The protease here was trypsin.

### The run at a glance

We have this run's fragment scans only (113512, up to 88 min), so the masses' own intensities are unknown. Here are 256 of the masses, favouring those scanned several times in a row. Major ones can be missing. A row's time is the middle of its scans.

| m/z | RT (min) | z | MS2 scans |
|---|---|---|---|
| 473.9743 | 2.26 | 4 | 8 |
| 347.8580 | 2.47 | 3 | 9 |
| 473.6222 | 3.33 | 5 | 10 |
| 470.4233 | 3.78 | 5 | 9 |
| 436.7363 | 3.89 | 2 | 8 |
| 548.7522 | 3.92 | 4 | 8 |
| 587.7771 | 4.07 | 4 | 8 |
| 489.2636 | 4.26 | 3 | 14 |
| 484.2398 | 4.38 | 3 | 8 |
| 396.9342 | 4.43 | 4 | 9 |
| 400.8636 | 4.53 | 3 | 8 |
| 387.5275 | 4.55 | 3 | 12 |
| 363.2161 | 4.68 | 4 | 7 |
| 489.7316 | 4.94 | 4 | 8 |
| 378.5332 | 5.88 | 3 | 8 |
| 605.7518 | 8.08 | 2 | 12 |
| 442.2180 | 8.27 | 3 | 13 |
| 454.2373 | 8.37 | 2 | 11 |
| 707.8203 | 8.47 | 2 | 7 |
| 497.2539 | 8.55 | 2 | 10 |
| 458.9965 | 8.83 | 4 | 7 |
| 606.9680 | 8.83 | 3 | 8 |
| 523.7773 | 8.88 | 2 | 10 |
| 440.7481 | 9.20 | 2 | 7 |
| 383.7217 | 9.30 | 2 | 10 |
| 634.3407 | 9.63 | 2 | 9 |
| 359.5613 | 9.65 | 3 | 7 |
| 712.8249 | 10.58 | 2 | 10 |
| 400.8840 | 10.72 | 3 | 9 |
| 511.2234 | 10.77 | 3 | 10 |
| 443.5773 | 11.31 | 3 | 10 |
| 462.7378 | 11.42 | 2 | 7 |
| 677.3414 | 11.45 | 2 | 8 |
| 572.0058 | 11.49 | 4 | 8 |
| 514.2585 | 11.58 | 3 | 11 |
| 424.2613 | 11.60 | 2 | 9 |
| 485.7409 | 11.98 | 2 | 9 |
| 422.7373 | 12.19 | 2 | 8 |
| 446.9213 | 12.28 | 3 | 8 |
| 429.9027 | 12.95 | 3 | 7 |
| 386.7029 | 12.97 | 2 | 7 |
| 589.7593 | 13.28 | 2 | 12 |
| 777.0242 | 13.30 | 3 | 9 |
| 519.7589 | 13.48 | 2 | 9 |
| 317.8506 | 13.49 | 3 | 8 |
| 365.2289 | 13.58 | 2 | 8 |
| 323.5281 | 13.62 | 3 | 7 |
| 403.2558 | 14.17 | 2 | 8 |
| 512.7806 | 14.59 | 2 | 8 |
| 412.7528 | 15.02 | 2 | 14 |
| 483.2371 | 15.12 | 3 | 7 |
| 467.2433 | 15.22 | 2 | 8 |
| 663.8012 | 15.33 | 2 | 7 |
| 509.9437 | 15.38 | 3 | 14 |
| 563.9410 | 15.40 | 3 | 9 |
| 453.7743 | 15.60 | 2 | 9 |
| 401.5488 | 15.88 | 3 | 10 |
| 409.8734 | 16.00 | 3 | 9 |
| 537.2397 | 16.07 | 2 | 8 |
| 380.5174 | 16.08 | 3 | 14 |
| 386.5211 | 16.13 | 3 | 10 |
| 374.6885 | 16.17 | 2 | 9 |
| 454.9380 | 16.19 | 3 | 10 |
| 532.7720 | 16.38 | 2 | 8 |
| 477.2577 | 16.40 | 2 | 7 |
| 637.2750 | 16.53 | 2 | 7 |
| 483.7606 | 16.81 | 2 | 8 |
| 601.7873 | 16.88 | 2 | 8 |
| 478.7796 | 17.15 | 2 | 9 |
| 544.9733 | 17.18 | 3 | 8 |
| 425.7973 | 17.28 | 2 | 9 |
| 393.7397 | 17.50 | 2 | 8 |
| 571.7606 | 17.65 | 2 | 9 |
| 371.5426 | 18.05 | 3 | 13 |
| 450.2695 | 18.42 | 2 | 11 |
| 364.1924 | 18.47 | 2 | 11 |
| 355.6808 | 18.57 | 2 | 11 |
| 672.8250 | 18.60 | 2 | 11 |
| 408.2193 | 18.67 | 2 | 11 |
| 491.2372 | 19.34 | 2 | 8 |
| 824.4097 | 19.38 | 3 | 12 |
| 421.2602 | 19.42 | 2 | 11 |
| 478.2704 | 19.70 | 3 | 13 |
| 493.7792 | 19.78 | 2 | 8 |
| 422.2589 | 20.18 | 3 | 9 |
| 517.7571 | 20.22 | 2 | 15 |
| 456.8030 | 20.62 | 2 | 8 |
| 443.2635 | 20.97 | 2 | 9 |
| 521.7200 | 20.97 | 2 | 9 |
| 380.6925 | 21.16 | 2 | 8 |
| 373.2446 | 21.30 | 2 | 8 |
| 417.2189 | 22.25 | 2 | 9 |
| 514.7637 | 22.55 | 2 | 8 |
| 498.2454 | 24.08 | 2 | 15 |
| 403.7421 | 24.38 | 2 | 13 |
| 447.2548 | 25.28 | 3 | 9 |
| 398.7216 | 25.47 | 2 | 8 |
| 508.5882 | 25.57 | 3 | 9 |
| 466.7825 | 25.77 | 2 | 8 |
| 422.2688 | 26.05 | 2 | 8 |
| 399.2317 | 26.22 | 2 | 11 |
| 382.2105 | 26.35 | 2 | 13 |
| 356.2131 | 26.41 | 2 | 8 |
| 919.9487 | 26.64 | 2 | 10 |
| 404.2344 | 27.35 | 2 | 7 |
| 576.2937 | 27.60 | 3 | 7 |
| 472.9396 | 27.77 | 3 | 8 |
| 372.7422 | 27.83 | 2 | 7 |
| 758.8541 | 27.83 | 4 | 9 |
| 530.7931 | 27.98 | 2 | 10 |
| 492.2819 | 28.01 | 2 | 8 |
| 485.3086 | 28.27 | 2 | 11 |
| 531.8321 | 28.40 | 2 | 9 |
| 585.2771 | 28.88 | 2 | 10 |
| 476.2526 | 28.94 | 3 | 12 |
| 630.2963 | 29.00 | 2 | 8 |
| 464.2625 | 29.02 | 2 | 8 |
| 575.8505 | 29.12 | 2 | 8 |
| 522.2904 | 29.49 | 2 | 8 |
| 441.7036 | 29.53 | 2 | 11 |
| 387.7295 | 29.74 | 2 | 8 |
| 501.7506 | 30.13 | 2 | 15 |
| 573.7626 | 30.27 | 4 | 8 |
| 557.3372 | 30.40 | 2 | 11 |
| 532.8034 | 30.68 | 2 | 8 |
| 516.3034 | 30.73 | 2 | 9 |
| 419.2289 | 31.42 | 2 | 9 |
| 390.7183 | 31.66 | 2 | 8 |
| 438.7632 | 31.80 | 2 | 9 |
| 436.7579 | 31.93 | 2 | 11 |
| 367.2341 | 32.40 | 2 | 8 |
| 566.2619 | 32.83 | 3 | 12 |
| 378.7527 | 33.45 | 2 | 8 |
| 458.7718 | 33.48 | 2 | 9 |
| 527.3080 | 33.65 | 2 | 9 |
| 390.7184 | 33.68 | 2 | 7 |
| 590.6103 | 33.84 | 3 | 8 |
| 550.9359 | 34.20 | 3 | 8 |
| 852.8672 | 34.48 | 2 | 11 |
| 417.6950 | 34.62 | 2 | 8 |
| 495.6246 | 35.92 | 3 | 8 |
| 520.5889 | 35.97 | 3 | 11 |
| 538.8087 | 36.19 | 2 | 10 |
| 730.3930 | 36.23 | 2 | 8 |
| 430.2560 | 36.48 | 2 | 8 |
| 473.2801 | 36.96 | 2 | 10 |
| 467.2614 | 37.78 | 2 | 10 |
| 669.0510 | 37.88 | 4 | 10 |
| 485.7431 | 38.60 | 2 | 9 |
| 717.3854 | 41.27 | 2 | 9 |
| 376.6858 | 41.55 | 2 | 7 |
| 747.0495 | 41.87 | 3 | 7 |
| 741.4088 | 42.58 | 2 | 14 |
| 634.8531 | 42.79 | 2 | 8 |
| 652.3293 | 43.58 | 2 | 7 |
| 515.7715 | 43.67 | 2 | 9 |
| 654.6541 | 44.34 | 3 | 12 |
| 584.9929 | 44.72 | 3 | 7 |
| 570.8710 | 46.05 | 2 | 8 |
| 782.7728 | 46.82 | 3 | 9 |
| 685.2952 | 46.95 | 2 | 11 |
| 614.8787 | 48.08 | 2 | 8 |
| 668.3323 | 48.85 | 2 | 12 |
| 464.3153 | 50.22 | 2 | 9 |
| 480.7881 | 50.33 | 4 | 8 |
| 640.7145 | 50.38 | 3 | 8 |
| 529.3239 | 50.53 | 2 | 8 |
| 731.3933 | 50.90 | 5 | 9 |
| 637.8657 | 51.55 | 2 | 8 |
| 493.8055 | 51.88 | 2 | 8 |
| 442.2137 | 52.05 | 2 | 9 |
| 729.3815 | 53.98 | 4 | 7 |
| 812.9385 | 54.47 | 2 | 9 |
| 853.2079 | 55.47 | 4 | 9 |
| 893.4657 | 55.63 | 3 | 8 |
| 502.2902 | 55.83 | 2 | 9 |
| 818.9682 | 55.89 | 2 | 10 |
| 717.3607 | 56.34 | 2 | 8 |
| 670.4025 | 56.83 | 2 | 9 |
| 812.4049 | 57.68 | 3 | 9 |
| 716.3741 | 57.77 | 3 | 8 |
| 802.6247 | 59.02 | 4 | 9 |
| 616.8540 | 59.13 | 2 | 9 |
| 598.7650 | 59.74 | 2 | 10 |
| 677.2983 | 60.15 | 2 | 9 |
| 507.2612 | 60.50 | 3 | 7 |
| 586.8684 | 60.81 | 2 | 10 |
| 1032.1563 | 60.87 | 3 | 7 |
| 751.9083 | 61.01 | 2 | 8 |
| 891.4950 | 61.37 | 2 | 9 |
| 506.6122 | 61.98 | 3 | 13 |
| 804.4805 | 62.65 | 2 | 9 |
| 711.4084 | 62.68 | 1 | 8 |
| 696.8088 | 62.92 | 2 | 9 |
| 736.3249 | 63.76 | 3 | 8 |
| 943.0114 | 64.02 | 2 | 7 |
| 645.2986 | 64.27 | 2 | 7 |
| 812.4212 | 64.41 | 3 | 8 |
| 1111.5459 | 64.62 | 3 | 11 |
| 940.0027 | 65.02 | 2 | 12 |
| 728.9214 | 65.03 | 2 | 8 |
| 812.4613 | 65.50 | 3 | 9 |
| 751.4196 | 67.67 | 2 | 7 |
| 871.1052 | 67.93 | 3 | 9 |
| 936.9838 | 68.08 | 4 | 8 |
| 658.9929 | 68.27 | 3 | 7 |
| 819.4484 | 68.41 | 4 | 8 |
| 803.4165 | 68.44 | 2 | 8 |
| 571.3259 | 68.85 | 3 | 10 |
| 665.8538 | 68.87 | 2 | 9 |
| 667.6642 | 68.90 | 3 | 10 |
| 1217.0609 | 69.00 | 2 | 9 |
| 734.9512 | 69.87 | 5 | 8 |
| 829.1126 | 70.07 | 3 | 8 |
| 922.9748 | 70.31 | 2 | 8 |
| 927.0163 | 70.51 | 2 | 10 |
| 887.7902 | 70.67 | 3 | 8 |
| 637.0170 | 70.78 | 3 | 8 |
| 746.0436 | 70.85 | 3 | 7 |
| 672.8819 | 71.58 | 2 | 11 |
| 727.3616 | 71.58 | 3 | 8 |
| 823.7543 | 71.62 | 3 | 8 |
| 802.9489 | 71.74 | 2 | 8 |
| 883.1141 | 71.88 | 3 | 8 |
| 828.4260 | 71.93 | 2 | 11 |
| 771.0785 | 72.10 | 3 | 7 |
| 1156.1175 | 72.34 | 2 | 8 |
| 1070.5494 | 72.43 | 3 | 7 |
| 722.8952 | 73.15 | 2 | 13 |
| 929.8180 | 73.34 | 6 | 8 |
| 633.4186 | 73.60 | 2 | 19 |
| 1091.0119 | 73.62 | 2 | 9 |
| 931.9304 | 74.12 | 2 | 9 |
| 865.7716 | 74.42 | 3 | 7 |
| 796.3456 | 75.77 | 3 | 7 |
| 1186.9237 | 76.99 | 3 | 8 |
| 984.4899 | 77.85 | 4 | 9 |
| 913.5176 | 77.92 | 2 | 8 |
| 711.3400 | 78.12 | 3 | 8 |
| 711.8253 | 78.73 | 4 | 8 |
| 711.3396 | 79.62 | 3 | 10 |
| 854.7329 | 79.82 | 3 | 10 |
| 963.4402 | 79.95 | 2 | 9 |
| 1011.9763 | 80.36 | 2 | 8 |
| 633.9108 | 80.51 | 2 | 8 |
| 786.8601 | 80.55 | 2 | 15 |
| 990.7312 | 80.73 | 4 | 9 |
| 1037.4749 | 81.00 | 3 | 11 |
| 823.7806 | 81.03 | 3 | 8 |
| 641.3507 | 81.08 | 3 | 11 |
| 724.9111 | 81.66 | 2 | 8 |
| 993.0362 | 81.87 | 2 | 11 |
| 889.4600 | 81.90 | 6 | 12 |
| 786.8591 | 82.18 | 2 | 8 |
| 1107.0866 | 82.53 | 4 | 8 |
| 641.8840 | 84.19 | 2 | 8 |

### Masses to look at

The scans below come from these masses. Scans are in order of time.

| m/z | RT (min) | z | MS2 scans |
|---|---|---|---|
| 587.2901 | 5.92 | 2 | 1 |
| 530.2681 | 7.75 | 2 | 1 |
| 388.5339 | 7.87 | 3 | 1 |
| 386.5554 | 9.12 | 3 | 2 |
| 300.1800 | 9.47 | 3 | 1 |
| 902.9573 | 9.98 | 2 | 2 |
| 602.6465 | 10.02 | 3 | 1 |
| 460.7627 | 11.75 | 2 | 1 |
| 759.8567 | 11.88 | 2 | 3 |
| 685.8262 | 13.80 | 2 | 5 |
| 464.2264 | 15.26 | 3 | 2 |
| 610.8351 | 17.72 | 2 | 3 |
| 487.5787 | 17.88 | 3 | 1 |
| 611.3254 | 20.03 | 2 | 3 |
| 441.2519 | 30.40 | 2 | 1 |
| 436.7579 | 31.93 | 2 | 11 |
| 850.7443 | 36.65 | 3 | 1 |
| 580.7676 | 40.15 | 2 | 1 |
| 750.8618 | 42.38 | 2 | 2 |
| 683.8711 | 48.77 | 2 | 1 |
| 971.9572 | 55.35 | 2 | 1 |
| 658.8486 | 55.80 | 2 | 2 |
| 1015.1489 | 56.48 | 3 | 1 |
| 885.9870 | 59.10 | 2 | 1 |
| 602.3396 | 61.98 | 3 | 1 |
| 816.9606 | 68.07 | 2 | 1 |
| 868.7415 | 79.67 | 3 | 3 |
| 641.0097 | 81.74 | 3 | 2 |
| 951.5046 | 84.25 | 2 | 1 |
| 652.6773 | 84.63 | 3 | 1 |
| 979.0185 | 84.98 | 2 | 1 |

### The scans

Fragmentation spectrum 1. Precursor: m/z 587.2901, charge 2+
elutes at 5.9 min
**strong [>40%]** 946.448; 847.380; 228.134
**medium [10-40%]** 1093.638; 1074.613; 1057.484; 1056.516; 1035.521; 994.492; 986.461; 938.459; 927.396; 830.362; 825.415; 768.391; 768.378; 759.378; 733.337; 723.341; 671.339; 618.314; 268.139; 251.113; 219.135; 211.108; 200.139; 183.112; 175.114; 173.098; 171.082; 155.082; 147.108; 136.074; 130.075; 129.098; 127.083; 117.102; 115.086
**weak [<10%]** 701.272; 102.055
ID: VQVNDEENVK
Estimated probability: 90%
Interpreted peaks:
| m/z | ion |
|---|---|
| 102.055 | imm. E |
| 200.139 | a2 |
| 211.108 | b2-17 |
| 228.134 | b2 |
| 618.314 | y5 |
| 733.337 | y6 |
| 847.380 | y7 |
| 946.448 | y8 |
| 1057.484 | y9-17 |

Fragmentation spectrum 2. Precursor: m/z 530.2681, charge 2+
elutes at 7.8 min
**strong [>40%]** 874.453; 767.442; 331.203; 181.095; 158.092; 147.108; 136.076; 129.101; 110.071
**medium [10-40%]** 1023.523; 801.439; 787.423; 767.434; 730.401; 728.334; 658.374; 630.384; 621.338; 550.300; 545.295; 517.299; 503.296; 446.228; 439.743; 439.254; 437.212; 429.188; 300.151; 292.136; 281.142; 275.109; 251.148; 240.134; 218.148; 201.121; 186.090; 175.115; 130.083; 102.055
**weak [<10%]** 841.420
ID: NASELVDPSK
Estimated probability: 99%
Interpreted peaks:
| m/z | ion |
|---|---|
| 102.055 | imm. E |
| 129.101 | y1-18 |
| 158.092 | a2 |
| 186.090 | b2 |
| 331.203 | y3 |
| 446.228 | y4 |
| 545.295 | y5 |
| 658.374 | y6 |
| 787.423 | y7 |
| 874.453 | y8 |

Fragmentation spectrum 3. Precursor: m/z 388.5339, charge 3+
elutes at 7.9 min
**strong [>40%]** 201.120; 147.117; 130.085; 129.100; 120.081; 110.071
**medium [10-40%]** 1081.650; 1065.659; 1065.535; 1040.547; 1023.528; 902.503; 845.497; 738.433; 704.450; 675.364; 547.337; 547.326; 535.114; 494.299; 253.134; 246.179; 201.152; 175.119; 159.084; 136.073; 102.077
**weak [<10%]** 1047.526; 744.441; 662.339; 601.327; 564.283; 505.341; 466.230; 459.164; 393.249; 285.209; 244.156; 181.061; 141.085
ID: NM(ox)GTHITFVK
Estimated probability: 99%
Interpreted peaks:
| m/z | ion |
|---|---|
| 110.071 | imm. H |
| 120.081 | imm. F |
| 130.085 | y1-17 |
| 246.179 | y2 |
| 393.249 | y3 |
| 494.299 | y4 |
| 744.441 | y6 |
| 845.497 | y7 |
| 902.503 | y8 |

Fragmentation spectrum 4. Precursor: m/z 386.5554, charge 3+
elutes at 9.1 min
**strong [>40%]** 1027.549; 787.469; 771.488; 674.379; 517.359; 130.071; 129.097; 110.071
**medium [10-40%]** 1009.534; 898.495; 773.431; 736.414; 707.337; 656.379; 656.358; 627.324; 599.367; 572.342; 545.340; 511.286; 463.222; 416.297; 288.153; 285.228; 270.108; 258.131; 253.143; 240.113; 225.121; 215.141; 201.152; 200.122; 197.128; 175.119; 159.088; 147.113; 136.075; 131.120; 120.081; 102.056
ID: LQEIEELRK
Estimated probability: 99%
Interpreted peaks:
| m/z | ion |
|---|---|
| 102.056 | imm. E |
| 147.113 | y1 |
| 225.121 | b2-17 |
| 416.297 | y3 |
| 545.340 | y4 |
| 656.379 | y5-18 |
| 674.379 | y5 |
| 787.469 | y6 |
| 898.495 | y7-18 |
| 1027.549 | y8-17 |

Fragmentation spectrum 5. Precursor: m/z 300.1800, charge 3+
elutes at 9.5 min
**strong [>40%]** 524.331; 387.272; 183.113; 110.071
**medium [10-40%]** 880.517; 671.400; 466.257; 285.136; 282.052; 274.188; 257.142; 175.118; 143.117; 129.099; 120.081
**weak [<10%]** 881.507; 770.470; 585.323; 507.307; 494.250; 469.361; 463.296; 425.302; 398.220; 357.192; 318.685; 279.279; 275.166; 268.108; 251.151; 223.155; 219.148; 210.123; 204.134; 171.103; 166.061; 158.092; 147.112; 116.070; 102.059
ID: QVFHIVR
Estimated probability: 99%
Interpreted peaks:
| m/z | ion |
|---|---|
| 110.071 | imm. H |
| 120.081 | imm. F |
| 158.092 | y1-17 |
| 175.118 | y1 |
| 210.123 | b2-18 |
| 223.155 | int HI-28 |
| 251.151 | int HI |
| 257.142 | int FH-28 |
| 274.188 | y2 |
| 285.136 | int FH |
| 357.192 | b3-18 |
| 387.272 | y3 |
| 398.220 | int FHI |
| 494.250 | b4-18 |
| 507.307 | y4-17 |
| 524.331 | y4 |
| 671.400 | y5 |
| 770.470 | y6 |

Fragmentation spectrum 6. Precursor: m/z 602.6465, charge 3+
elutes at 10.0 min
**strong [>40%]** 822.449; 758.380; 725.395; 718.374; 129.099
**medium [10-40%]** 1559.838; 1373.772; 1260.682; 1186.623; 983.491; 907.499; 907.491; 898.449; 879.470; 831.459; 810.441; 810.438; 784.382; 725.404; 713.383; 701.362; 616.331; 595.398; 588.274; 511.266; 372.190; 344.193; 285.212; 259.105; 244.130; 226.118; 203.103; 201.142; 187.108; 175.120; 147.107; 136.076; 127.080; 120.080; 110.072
ID: APTASDLQNPPPPPSSTK isolated at M+1
Estimated probability: 90%
Interpreted peaks:
| m/z | ion |
|---|---|
| 203.103 | y4-17^2+ |
| 511.266 | y10^2+ |
| 616.331 | y6 |
| 713.383 | y7 |
| 784.382 | b8 |
| 810.438 | y8 |
| 907.491 | y9 |

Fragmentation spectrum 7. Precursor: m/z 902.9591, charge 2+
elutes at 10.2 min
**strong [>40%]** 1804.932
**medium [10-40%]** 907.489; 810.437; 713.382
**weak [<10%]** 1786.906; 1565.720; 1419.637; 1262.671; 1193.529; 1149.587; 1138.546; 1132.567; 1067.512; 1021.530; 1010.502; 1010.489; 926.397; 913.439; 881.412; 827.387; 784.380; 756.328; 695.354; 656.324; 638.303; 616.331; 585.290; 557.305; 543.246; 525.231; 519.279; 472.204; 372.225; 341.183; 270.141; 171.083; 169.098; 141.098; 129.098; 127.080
ID: APTASDLQNPPPPPSSTK
Estimated probability: 99%
Interpreted peaks:
| m/z | ion |
|---|---|
| 169.098 | b2 |
| 270.141 | b3 |
| 341.183 | b4 |
| 472.204 | int PTASD |
| 519.279 | y5 |
| 525.231 | b6-18 |
| 543.246 | b6 |
| 585.290 | int PTASDL |
| 616.331 | y6 |
| 656.324 | b7 |
| 713.382 | y7 |
| 784.380 | b8 |
| 810.437 | y8 |
| 881.412 | b9-17 |
| 907.489 | y9 |
| 1021.530 | y10 |
| 1132.567 | y11-17 |
| 1149.587 | y11 |
| 1262.671 | y12 |

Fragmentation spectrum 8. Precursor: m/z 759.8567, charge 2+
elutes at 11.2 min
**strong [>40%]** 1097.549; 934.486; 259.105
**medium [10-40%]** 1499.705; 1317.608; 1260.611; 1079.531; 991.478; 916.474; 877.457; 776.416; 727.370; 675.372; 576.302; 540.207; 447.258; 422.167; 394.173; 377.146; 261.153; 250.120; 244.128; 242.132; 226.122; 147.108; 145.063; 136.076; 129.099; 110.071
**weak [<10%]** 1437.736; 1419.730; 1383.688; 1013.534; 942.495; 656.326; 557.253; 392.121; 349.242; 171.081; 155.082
ID: SGNYYGTTVESVNK
Estimated probability: 99%
Interpreted peaks:
| m/z | ion |
|---|---|
| 136.076 | imm. Y |
| 145.063 | b2 |
| 244.128 | y2-17 |
| 259.105 | b3 |
| 261.153 | y2 |
| 394.173 | a4 |
| 422.167 | b4 |
| 447.258 | y4 |
| 576.302 | y5 |
| 675.372 | y6 |
| 776.416 | y7 |
| 877.457 | y8 |
| 916.474 | y9-18 |
| 934.486 | y9 |
| 1079.531 | y10-18 |
| 1097.549 | y10 |
| 1260.611 | y11 |

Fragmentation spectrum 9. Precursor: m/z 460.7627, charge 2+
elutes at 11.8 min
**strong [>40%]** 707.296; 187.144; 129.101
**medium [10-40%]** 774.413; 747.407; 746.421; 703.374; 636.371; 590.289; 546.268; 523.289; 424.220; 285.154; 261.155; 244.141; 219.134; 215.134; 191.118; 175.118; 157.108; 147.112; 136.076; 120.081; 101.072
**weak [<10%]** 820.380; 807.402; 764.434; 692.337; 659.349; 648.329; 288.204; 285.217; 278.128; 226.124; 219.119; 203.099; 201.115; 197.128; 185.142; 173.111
ID: GVQLVYNK
Estimated probability: 99%
Interpreted peaks:
| m/z | ion |
|---|---|
| 129.101 | a2 |
| 136.076 | imm. Y |
| 147.112 | y1 |
| 261.155 | y2 |
| 285.154 | b3 |
| 424.220 | y3 |
| 523.289 | y4 |
| 636.371 | y5 |
| 746.421 | a7 |
| 747.407 | y6-17 |
| 764.434 | y6 |
| 774.413 | b7 |

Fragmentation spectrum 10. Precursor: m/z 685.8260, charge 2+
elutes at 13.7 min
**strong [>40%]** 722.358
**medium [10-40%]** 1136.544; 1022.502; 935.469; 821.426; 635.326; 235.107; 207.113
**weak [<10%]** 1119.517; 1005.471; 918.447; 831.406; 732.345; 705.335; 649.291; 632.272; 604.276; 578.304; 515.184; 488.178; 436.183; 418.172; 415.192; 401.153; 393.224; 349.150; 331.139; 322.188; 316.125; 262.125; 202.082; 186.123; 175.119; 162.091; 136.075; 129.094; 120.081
ID: SFNSNVSGGQAFR
Estimated probability: 99%
Interpreted peaks:
| m/z | ion |
|---|---|
| 120.081 | imm. F |
| 175.119 | y1 |
| 202.082 | int NS |
| 207.113 | a2 |
| 235.107 | b2 |
| 316.125 | int NSN |
| 322.188 | y2 |
| 331.139 | b3-18 |
| 349.150 | b3 |
| 393.224 | y3 |
| 415.192 | int NSNV |
| 418.172 | b4-18 |
| 436.183 | b4 |
| 578.304 | y5 |
| 632.272 | b6-17 |
| 635.326 | y6 |
| 649.291 | b6 |
| 705.335 | y7-17 |
| 722.358 | y7 |
| 821.426 | y8 |
| 918.447 | y9-17 |
| 935.469 | y9 |
| 1005.471 | y10-17 |
| 1022.502 | y10 |
| 1119.517 | y11-17 |
| 1136.544 | y11 |

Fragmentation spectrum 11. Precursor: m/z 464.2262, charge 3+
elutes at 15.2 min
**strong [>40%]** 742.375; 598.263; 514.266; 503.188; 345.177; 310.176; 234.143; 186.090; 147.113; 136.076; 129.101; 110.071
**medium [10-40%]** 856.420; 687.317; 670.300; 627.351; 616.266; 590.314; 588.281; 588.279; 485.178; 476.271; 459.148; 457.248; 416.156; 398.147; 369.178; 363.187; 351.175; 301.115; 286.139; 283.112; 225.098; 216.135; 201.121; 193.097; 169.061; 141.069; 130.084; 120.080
ID: DYHSLANNLESK
Estimated probability: 99%
Interpreted peaks:
| m/z | ion |
|---|---|
| 110.071 | imm. H |
| 129.101 | y1-18 |
| 130.084 | y1-17 |
| 136.076 | imm. Y |
| 147.113 | y1 |
| 201.121 | int SL |
| 216.135 | y2-18 |
| 225.098 | int HS |
| 234.143 | y2 |
| 345.177 | y3-18 |
| 363.187 | y3 |
| 398.147 | b3-18 |
| 416.156 | b3 |
| 476.271 | y4 |
| 485.178 | b4-18 |
| 503.188 | b4 |
| 588.279 | a5 |
| 590.314 | y5 |
| 598.263 | b5-18 |
| 616.266 | b5 |
Probably mixed in: ANDIGFYK [z=2] - b3 301.115, y2 310.176, y3 457.248, y4 514.266, y5 627.351, y6 742.375, y7 856.420

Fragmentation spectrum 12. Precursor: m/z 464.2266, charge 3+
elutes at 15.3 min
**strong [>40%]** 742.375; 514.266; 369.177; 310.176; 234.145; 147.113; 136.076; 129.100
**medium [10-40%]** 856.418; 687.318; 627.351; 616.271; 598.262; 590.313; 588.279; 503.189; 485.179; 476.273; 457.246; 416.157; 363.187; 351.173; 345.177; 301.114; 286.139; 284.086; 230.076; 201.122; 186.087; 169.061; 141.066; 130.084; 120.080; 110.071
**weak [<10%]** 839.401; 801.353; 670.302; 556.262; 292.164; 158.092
The same precursor as scan 11 and at about the same time. Shared peaks include scan 11's b3, b4, b5, y1, y2, y3, y4 and y5.
ID: DYHSLANNLESK
Estimated probability: 99%
Interpreted peaks:
| m/z | ion |
|---|---|
| 110.071 | imm. H |
| 130.084 | y1-17 |
| 136.076 | imm. Y |
| 147.113 | y1 |
| 234.145 | y2 |
| 345.177 | y3-18 |
| 363.187 | y3 |
| 416.157 | b3 |
| 476.273 | y4 |
| 485.179 | b4-18 |
| 503.189 | b4 |
| 588.279 | a5 |
| 590.313 | y5 |
| 598.262 | b5-18 |
| 616.271 | b5 |
| 801.353 | b7 |
Probably mixed in: ANDIGFYK [z=2] - b2 186.087, b3 301.114, y2 310.176, y3 457.246, y4 514.266, y5 627.351, y6 742.375, y7 856.418

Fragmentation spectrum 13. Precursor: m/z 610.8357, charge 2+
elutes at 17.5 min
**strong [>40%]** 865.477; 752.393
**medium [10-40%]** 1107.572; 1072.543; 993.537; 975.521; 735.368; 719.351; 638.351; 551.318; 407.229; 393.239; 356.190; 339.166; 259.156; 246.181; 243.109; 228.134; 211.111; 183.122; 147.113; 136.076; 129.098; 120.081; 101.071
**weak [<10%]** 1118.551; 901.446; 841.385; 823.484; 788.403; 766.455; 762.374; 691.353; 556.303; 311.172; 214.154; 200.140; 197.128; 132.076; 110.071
ID: LNQINSGTFVK
Estimated probability: 99%
Interpreted peaks:
| m/z | ion |
|---|---|
| 101.071 | imm. Q |
| 120.081 | imm. F |
| 147.113 | y1 |
| 200.140 | a2 |
| 228.134 | b2 |
| 243.109 | int NQ |
| 246.181 | y2 |
| 339.166 | b3-17 |
| 356.190 | b3 |
| 551.318 | y5 |
| 638.351 | y6 |
| 735.368 | y7-17 |
| 752.393 | y7 |
| 865.477 | y8 |
| 975.521 | y9-18 |
| 993.537 | y9 |
| 1107.572 | y10 |

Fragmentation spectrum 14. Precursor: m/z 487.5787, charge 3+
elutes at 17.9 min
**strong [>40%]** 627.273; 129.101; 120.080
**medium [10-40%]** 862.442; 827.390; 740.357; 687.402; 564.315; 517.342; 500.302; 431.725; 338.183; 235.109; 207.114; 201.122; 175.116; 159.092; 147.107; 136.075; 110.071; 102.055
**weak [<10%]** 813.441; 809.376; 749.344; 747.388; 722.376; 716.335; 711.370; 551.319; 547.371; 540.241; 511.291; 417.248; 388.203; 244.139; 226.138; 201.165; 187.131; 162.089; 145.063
ID: FKNEETFFAQAK isolated at M+1
Estimated probability: 65%
Interpreted peaks:
| m/z | ion |
|---|---|
| 102.055 | imm. E |
| 120.080 | imm. F |
| 129.101 | y1-18 |
| 201.122 | y2-17 |
| 417.248 | y4 |
| 564.315 | y5 |
| 711.370 | y6 |
| 749.344 | b6 |

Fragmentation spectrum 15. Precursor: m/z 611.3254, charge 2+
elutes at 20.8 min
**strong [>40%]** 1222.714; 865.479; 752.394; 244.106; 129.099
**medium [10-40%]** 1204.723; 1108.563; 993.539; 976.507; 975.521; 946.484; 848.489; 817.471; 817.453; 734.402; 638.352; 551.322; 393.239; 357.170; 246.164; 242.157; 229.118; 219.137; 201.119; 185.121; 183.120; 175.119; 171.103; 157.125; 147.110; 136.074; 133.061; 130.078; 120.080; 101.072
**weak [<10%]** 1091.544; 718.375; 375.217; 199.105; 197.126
Relative to scan 13, the neutral mass is about 0.98 Da heavier. The peaks in common include scan 13's y5, y6, y7, y8 and y9. Shifted by that mass: that scan's b2 to 229.118, y10 to 1108.563.
ID: LN(deam)QINSGTFVK
Estimated probability: 99%
Interpreted peaks:
| m/z | ion |
|---|---|
| 101.072 | imm. Q |
| 120.080 | imm. F |
| 229.118 | b2 |
| 551.322 | y5 |
| 638.352 | y6 |
| 752.394 | y7 |
| 865.479 | y8 |
| 975.521 | y9-18 |
| 976.507 | y9-17 |
| 993.539 | y9 |
| 1091.544 | y10-17 |
| 1108.563 | y10 |

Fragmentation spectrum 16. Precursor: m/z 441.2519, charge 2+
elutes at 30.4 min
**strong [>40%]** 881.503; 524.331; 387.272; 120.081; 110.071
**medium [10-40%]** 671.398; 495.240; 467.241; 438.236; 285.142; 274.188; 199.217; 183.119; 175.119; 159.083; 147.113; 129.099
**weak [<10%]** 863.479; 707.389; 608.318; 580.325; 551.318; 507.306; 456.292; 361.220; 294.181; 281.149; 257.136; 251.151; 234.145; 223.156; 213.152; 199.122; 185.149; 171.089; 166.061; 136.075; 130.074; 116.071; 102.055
Relative to scan 5, the neutral mass is about 17.03 Da lighter. Shared peaks include scan 5's y1, y2, y3, y4 and y5.
ID: (pyro)-QVFHIVR
Estimated probability: 99%
Interpreted peaks:
| m/z | ion |
|---|---|
| 110.071 | imm. H |
| 120.081 | imm. F |
| 175.119 | y1 |
| 223.156 | int HI-28 |
| 251.151 | int HI |
| 274.188 | y2 |
| 387.272 | y3 |
| 467.241 | a4 |
| 495.240 | b4 |
| 507.306 | y4-17 |
| 524.331 | y4 |
| 580.325 | a5 |
| 608.318 | b5 |
| 671.398 | y5 |
| 707.389 | b6 |
| 881.503 | p |

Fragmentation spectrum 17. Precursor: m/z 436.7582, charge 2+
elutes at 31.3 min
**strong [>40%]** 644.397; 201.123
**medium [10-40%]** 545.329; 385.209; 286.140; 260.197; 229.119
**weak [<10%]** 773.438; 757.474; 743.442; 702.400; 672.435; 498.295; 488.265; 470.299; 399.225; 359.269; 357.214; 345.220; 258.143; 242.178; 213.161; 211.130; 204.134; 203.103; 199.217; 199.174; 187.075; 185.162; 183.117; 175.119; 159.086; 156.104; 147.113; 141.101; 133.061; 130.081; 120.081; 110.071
ID: DIVGEVIK
Estimated probability: 99%
Interpreted peaks:
| m/z | ion |
|---|---|
| 147.113 | y1 |
| 201.123 | a2 |
| 213.161 | int IV |
| 229.119 | b2 |
| 260.197 | y2 |
| 286.140 | int VGE |
| 357.214 | a4 |
| 359.269 | y3 |
| 385.209 | b4 |
| 399.225 | int IVGE |
| 470.299 | y4-18 |
| 545.329 | y5 |
| 644.397 | y6 |
| 757.474 | y7 |

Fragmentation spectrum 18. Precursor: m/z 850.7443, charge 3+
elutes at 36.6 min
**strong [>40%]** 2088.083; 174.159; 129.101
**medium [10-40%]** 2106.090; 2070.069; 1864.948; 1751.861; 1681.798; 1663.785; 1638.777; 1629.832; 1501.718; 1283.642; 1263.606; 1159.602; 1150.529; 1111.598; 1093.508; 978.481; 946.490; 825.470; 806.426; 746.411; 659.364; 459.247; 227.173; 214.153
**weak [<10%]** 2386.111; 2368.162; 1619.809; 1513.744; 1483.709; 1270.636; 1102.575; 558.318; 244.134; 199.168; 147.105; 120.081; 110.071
ID: none found

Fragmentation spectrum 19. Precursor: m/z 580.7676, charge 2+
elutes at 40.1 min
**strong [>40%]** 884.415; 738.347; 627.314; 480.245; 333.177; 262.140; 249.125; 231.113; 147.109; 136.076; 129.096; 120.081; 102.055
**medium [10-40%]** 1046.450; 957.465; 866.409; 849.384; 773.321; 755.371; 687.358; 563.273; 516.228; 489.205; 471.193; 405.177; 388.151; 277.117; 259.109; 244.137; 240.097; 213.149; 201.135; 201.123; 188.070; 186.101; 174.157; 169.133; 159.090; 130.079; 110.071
ID: EFEQFFADK
Estimated probability: 99%
Interpreted peaks:
| m/z | ion |
|---|---|
| 102.055 | a1 |
| 120.081 | imm. F |
| 249.125 | a2 |
| 259.109 | b2-18 |
| 262.140 | y2 |
| 277.117 | b2 |
| 333.177 | y3 |
| 388.151 | b3-18 |
| 405.177 | int FEQ |
| 480.245 | y4 |
| 627.314 | y5 |
| 738.347 | y6-17 |
| 755.371 | y6 |
| 866.409 | y7-18 |
| 884.415 | y7 |

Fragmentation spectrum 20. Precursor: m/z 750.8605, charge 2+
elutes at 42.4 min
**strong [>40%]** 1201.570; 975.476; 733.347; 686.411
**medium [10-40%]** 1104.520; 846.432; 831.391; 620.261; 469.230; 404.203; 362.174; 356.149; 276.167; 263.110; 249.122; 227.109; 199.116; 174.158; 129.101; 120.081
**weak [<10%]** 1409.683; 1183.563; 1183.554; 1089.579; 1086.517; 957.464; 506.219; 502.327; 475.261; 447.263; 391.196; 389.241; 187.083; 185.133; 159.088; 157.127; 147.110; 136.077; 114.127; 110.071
ID: ADLPEEILNDDTR
Estimated probability: 99%
Interpreted peaks:
| m/z | ion |
|---|---|
| 276.167 | y2 |
| 391.196 | y3 |
| 469.230 | int LPEE |
| 506.219 | y4 |
| 620.261 | y5 |
| 733.347 | y6 |
| 846.432 | y7 |
| 957.464 | y8-18 |
| 975.476 | y8 |
| 1086.517 | y9-18 |
| 1104.520 | y9 |
| 1183.563 | y10-18 |
| 1201.570 | y10 |

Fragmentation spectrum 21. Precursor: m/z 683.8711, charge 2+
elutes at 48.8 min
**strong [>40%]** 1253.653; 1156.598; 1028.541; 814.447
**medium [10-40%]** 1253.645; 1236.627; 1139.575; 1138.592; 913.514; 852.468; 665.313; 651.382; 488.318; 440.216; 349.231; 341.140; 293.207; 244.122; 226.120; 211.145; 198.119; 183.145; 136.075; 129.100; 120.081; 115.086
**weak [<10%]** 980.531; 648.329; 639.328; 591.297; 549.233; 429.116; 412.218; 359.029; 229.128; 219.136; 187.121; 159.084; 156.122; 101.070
ID: IPQDVYYSLLR
Estimated probability: 99%
Interpreted peaks:
| m/z | ion |
|---|---|
| 101.070 | imm. Q |
| 136.075 | imm. Y |
| 211.145 | b2 |
| 226.120 | int PQ |
| 440.216 | int PQDV |
| 488.318 | y4 |
| 651.382 | y5 |
| 814.447 | y6 |
| 913.514 | y7 |
| 1028.541 | y8 |
| 1138.592 | y9-18 |
| 1139.575 | y9-17 |
| 1156.598 | y9 |
| 1236.627 | y10-17 |
| 1253.653 | y10 |

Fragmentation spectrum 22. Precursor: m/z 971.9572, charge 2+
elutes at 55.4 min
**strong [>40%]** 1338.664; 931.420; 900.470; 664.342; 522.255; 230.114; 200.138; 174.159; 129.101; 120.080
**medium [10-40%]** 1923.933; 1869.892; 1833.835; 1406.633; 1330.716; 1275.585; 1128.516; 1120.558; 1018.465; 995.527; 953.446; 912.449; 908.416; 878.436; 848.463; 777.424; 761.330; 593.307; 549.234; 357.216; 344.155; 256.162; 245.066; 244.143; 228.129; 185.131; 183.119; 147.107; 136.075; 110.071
ID: QVEFYFSEYNLPYDK isolated at M+1
Estimated probability: 75%
Interpreted peaks:
| m/z | ion |
|---|---|
| 120.080 | imm. F |
| 129.101 | y1-18 |
| 136.075 | imm. Y |
| 200.138 | a2 |
| 522.255 | y4 |
| 912.449 | y7 |
| 1128.516 | y9 |
| 1275.585 | y10 |

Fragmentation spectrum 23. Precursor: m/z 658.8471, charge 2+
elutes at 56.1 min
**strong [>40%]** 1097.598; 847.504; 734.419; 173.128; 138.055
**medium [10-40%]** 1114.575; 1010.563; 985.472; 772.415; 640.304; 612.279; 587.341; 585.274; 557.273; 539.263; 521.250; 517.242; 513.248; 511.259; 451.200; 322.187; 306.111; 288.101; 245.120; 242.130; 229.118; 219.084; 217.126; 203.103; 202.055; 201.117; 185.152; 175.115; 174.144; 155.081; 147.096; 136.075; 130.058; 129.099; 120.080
ID: AM(ox)SYIGLLEFR isolated at M+1
Estimated probability: 90%
Interpreted peaks:
| m/z | ion |
|---|---|
| 120.080 | imm. F |
| 136.075 | imm. Y |
| 155.081 | b2-64 |
| 288.101 | b3-18 |
| 306.111 | b3 |
| 322.187 | y2 |
| 734.419 | y6 |
| 847.504 | y7 |
| 1010.563 | y8 |
| 1097.598 | y9 |

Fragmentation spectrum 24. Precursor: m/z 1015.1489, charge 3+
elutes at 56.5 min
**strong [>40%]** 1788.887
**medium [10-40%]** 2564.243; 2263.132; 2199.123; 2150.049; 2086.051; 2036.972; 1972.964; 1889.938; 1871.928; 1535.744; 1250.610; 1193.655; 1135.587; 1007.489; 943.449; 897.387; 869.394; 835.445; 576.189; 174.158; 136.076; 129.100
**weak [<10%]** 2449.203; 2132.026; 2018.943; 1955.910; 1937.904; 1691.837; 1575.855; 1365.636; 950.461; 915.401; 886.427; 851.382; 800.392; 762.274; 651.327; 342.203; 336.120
ID: EEGYDWLIM(ox)TPGVGLDDKGDALGQQYR isolated at M+1
Estimated probability: 95%
Other candidates: EEGYDWLIMTP(ox)GVGLDDKGDALGQQYR isolated at M+1 5%
Interpreted peaks for the first candidate:
| m/z | ion |
|---|---|
| 136.076 | imm. Y |
| 336.120 | int GYD |
| 576.189 | b5-18 |
| 651.327 | y5 |
| 762.274 | b6-18 |
| 835.445 | y7 |
| 886.427 | y17-17^2+ |
| 950.461 | y8 |
| 1007.489 | y9 |
| 1135.587 | y10 |
| 1250.610 | y11 |
| 1365.636 | y12 |
| 1535.744 | y14 |
| 1691.837 | y16 |
| 1788.887 | y17 |
| 1871.928 | y18-18 |
| 1889.938 | y18 |
| 1972.964 | y19-64 |
| 2036.972 | y19 |
| 2086.051 | y20-64 |
| 2132.026 | y20-18 |
| 2150.049 | y20 |
| 2263.132 | y21 |
| 2449.203 | y22 |
| 2564.243 | y23 |

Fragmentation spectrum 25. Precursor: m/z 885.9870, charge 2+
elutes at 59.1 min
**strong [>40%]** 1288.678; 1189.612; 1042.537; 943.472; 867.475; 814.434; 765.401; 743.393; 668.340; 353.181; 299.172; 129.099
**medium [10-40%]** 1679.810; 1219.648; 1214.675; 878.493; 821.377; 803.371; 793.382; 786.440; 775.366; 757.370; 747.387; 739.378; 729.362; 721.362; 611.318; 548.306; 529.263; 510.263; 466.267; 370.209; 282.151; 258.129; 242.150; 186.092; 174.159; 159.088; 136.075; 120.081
ID: QGLALVFVEAPEEIQK
Estimated probability: 99%
Interpreted peaks:
| m/z | ion |
|---|---|
| 120.081 | imm. F |
| 242.150 | int GLA |
| 299.172 | b3 |
| 353.181 | b4-17 |
| 370.209 | b4 |
| 466.267 | b5-17 |
| 743.393 | y6 |
| 814.434 | y7 |
| 943.472 | y8 |
| 1042.537 | y9 |
| 1189.612 | y10 |
| 1288.678 | y11 |

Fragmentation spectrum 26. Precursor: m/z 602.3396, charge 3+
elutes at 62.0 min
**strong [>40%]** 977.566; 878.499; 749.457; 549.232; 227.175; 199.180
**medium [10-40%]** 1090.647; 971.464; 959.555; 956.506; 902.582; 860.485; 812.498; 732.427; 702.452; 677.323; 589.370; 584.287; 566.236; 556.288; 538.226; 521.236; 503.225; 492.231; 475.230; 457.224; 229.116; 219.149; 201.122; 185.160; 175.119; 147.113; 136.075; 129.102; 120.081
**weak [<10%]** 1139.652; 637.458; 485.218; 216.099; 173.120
ID: AEHPEIPQSIISTLLR isolated at M+1
Estimated probability: 85%
Interpreted peaks:
| m/z | ion |
|---|---|
| 175.119 | y1 |
| 589.370 | y5 |
| 677.323 | b6 |
| 702.452 | y6 |
| 902.582 | y8 |
| 971.464 | b9-18 |

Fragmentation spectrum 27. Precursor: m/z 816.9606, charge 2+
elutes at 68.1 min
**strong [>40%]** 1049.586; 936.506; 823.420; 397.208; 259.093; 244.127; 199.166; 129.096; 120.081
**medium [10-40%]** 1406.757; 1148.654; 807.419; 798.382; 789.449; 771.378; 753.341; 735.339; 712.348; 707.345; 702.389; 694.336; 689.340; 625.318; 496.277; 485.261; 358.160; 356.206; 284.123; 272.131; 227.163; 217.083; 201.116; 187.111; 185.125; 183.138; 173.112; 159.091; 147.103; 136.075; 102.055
ID: LIEEVIIGEEIFTK
Estimated probability: 90%
Interpreted peaks:
| m/z | ion |
|---|---|
| 102.055 | imm. E |
| 120.081 | imm. F |
| 358.160 | int EEV |
| 485.261 | b4 |
| 823.420 | y7 |
| 936.506 | y8 |
| 1049.586 | y9 |
| 1148.654 | y10 |
| 1406.757 | y12 |

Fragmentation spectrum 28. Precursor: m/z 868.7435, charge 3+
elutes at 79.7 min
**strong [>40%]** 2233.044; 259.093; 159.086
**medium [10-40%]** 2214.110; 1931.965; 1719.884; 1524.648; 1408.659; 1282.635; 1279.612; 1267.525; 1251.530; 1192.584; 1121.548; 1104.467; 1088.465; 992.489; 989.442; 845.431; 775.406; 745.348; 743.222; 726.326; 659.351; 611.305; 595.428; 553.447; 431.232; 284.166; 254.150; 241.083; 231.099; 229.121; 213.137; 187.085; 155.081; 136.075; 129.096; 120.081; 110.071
ID: EEIPGVIEDDVESAEFWDLFHK
Estimated probability: 99%
Interpreted peaks:
| m/z | ion |
|---|---|
| 110.071 | imm. H |
| 120.081 | imm. F |
| 155.081 | int PG |
| 231.099 | a2 |
| 241.083 | b2-18 |
| 254.150 | int PGV |
| 259.093 | b2 |
| 284.166 | y2 |
| 431.232 | y3 |
| 611.305 | int PGVIED |
| 659.351 | y5 |
| 745.348 | y12-18^2+ |
| 845.431 | y6 |
| 992.489 | y7 |
| 1121.548 | y8 |
| 1192.584 | y9 |
| 1279.612 | y10 |
| 1408.659 | y11 |
| 2233.044 | y19 |

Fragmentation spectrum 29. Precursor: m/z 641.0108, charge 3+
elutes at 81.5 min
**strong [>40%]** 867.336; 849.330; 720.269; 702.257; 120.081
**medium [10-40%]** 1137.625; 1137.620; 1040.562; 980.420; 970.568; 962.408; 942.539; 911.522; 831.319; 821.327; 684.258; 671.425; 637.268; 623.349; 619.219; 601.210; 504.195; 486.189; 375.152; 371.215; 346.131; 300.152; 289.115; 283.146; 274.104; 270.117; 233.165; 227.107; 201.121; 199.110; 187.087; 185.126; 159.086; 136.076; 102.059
ID: SNGLAPEIPEDLYFLIK isolated at M+2
Estimated probability: 45%
Other candidates: SN(deam)GLAPEIPEDLYFLIK isolated at M+1 15%
Interpreted peaks for the first candidate:
| m/z | ion |
|---|---|
| 120.081 | imm. F |
| 136.076 | imm. Y |
| 911.522 | y7 |
| 1040.562 | y8 |
| 1137.620 | y9 |

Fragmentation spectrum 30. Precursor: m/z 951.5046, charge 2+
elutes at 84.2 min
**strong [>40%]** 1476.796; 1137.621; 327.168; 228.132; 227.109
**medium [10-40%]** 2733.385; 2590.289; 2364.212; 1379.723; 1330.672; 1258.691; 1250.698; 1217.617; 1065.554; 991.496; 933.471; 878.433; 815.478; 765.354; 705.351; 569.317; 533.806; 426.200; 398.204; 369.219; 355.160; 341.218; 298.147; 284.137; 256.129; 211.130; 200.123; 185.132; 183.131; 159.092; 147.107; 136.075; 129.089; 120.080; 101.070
ID: SN(-nh3)GLAPEIPEDLYFLIK
Estimated probability: 35%
Interpreted peaks:
| m/z | ion |
|---|---|
| 120.080 | imm. F |
| 136.075 | imm. Y |
| 327.168 | a4 |
| 355.160 | b4 |
| 398.204 | a5 |
| 426.200 | b5 |
| 569.317 | y9^2+ |
| 1137.621 | y9 |
| 1250.698 | y10 |
| 1379.723 | y11 |
| 1476.796 | y12 |

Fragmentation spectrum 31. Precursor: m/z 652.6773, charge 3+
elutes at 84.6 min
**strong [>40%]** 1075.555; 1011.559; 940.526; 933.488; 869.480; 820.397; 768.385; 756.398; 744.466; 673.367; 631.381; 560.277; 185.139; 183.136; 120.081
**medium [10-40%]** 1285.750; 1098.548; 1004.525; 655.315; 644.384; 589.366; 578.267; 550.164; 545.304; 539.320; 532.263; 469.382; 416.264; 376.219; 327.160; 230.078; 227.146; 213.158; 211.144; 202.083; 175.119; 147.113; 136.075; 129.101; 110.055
ID: NDPLSGALIAAIM(ox)QEAGLR
Estimated probability: 99%
Interpreted peaks:
| m/z | ion |
|---|---|
| 175.119 | y1 |
| 202.083 | a2 |
| 230.078 | b2 |
| 416.264 | y4 |
| 539.320 | int PLSGAL |
| 545.304 | y5 |
| 655.315 | b7 |
| 673.367 | y6 |
| 756.398 | y7-64 |
| 768.385 | b8 |
| 820.397 | y7 |
| 869.480 | y8-64 |
| 933.488 | y8 |
| 940.526 | y9-64 |
| 1004.525 | y9 |
| 1011.559 | y10-64 |
| 1075.555 | y10 |

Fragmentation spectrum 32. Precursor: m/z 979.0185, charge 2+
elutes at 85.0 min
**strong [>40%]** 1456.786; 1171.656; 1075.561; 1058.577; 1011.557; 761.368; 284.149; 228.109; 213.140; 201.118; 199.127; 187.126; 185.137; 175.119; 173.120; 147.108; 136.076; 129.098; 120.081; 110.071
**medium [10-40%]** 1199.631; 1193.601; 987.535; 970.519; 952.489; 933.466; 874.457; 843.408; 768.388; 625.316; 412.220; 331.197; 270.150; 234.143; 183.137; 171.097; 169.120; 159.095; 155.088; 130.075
ID: NDPLSGALIAAIM(ox)QEAGLR isolated at M+1
Estimated probability: 50%
Interpreted peaks:
| m/z | ion |
|---|---|
| 175.119 | y1 |
| 768.388 | b8 |
| 933.466 | y8 |
| 1011.557 | y10-64 |
| 1075.561 | y10 |

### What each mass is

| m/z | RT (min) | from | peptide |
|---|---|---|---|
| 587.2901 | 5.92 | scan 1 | VQVNDEENVK |
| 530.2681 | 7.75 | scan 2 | NASELVDPSK |
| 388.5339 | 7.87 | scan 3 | NM(ox)GTHITFVK |
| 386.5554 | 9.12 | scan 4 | LQEIEELRK |
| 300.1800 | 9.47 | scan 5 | QVFHIVR |
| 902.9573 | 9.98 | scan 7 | APTASDLQNPPPPPSSTK |
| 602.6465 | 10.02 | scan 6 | APTASDLQNPPPPPSSTK isolated at M+1 |
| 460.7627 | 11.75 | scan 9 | GVQLVYNK |
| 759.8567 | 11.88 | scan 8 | SGNYYGTTVESVNK |
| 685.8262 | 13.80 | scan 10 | SFNSNVSGGQAFR |
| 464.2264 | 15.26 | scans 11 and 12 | DYHSLANNLESK |
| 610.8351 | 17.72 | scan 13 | LNQINSGTFVK |
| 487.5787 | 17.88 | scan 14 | FKNEETFFAQAK isolated at M+1 (uncertain) |
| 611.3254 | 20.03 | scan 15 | LN(deam)QINSGTFVK |
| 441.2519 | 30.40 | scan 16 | (pyro)-QVFHIVR |
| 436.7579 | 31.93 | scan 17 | DIVGEVIK |
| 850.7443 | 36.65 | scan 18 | not assigned |
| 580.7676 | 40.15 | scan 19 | EFEQFFADK |
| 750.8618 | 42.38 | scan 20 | ADLPEEILNDDTR |
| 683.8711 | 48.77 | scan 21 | IPQDVYYSLLR |
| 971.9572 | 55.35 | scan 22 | QVEFYFSEYNLPYDK isolated at M+1 (uncertain) |
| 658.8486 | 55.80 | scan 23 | AM(ox)SYIGLLEFR isolated at M+1 |
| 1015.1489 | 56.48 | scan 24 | EEGYDWLIM(ox)TPGVGLDDKGDALGQQYR isolated at M+1 (site uncertain) |
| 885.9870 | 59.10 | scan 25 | QGLALVFVEAPEEIQK |
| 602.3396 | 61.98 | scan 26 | AEHPEIPQSIISTLLR isolated at M+1 |
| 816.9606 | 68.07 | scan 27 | LIEEVIIGEEIFTK |
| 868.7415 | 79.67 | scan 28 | EEIPGVIEDDVESAEFWDLFHK |
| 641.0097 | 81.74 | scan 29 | SNGLAPEIPEDLYFLIK isolated at M+2 (only a guess) |
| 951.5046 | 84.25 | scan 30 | SN(-nh3)GLAPEIPEDLYFLIK (only a guess) |
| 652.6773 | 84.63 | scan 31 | NDPLSGALIAAIM(ox)QEAGLR |
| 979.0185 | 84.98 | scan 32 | NDPLSGALIAAIM(ox)QEAGLR isolated at M+1 (only a guess) |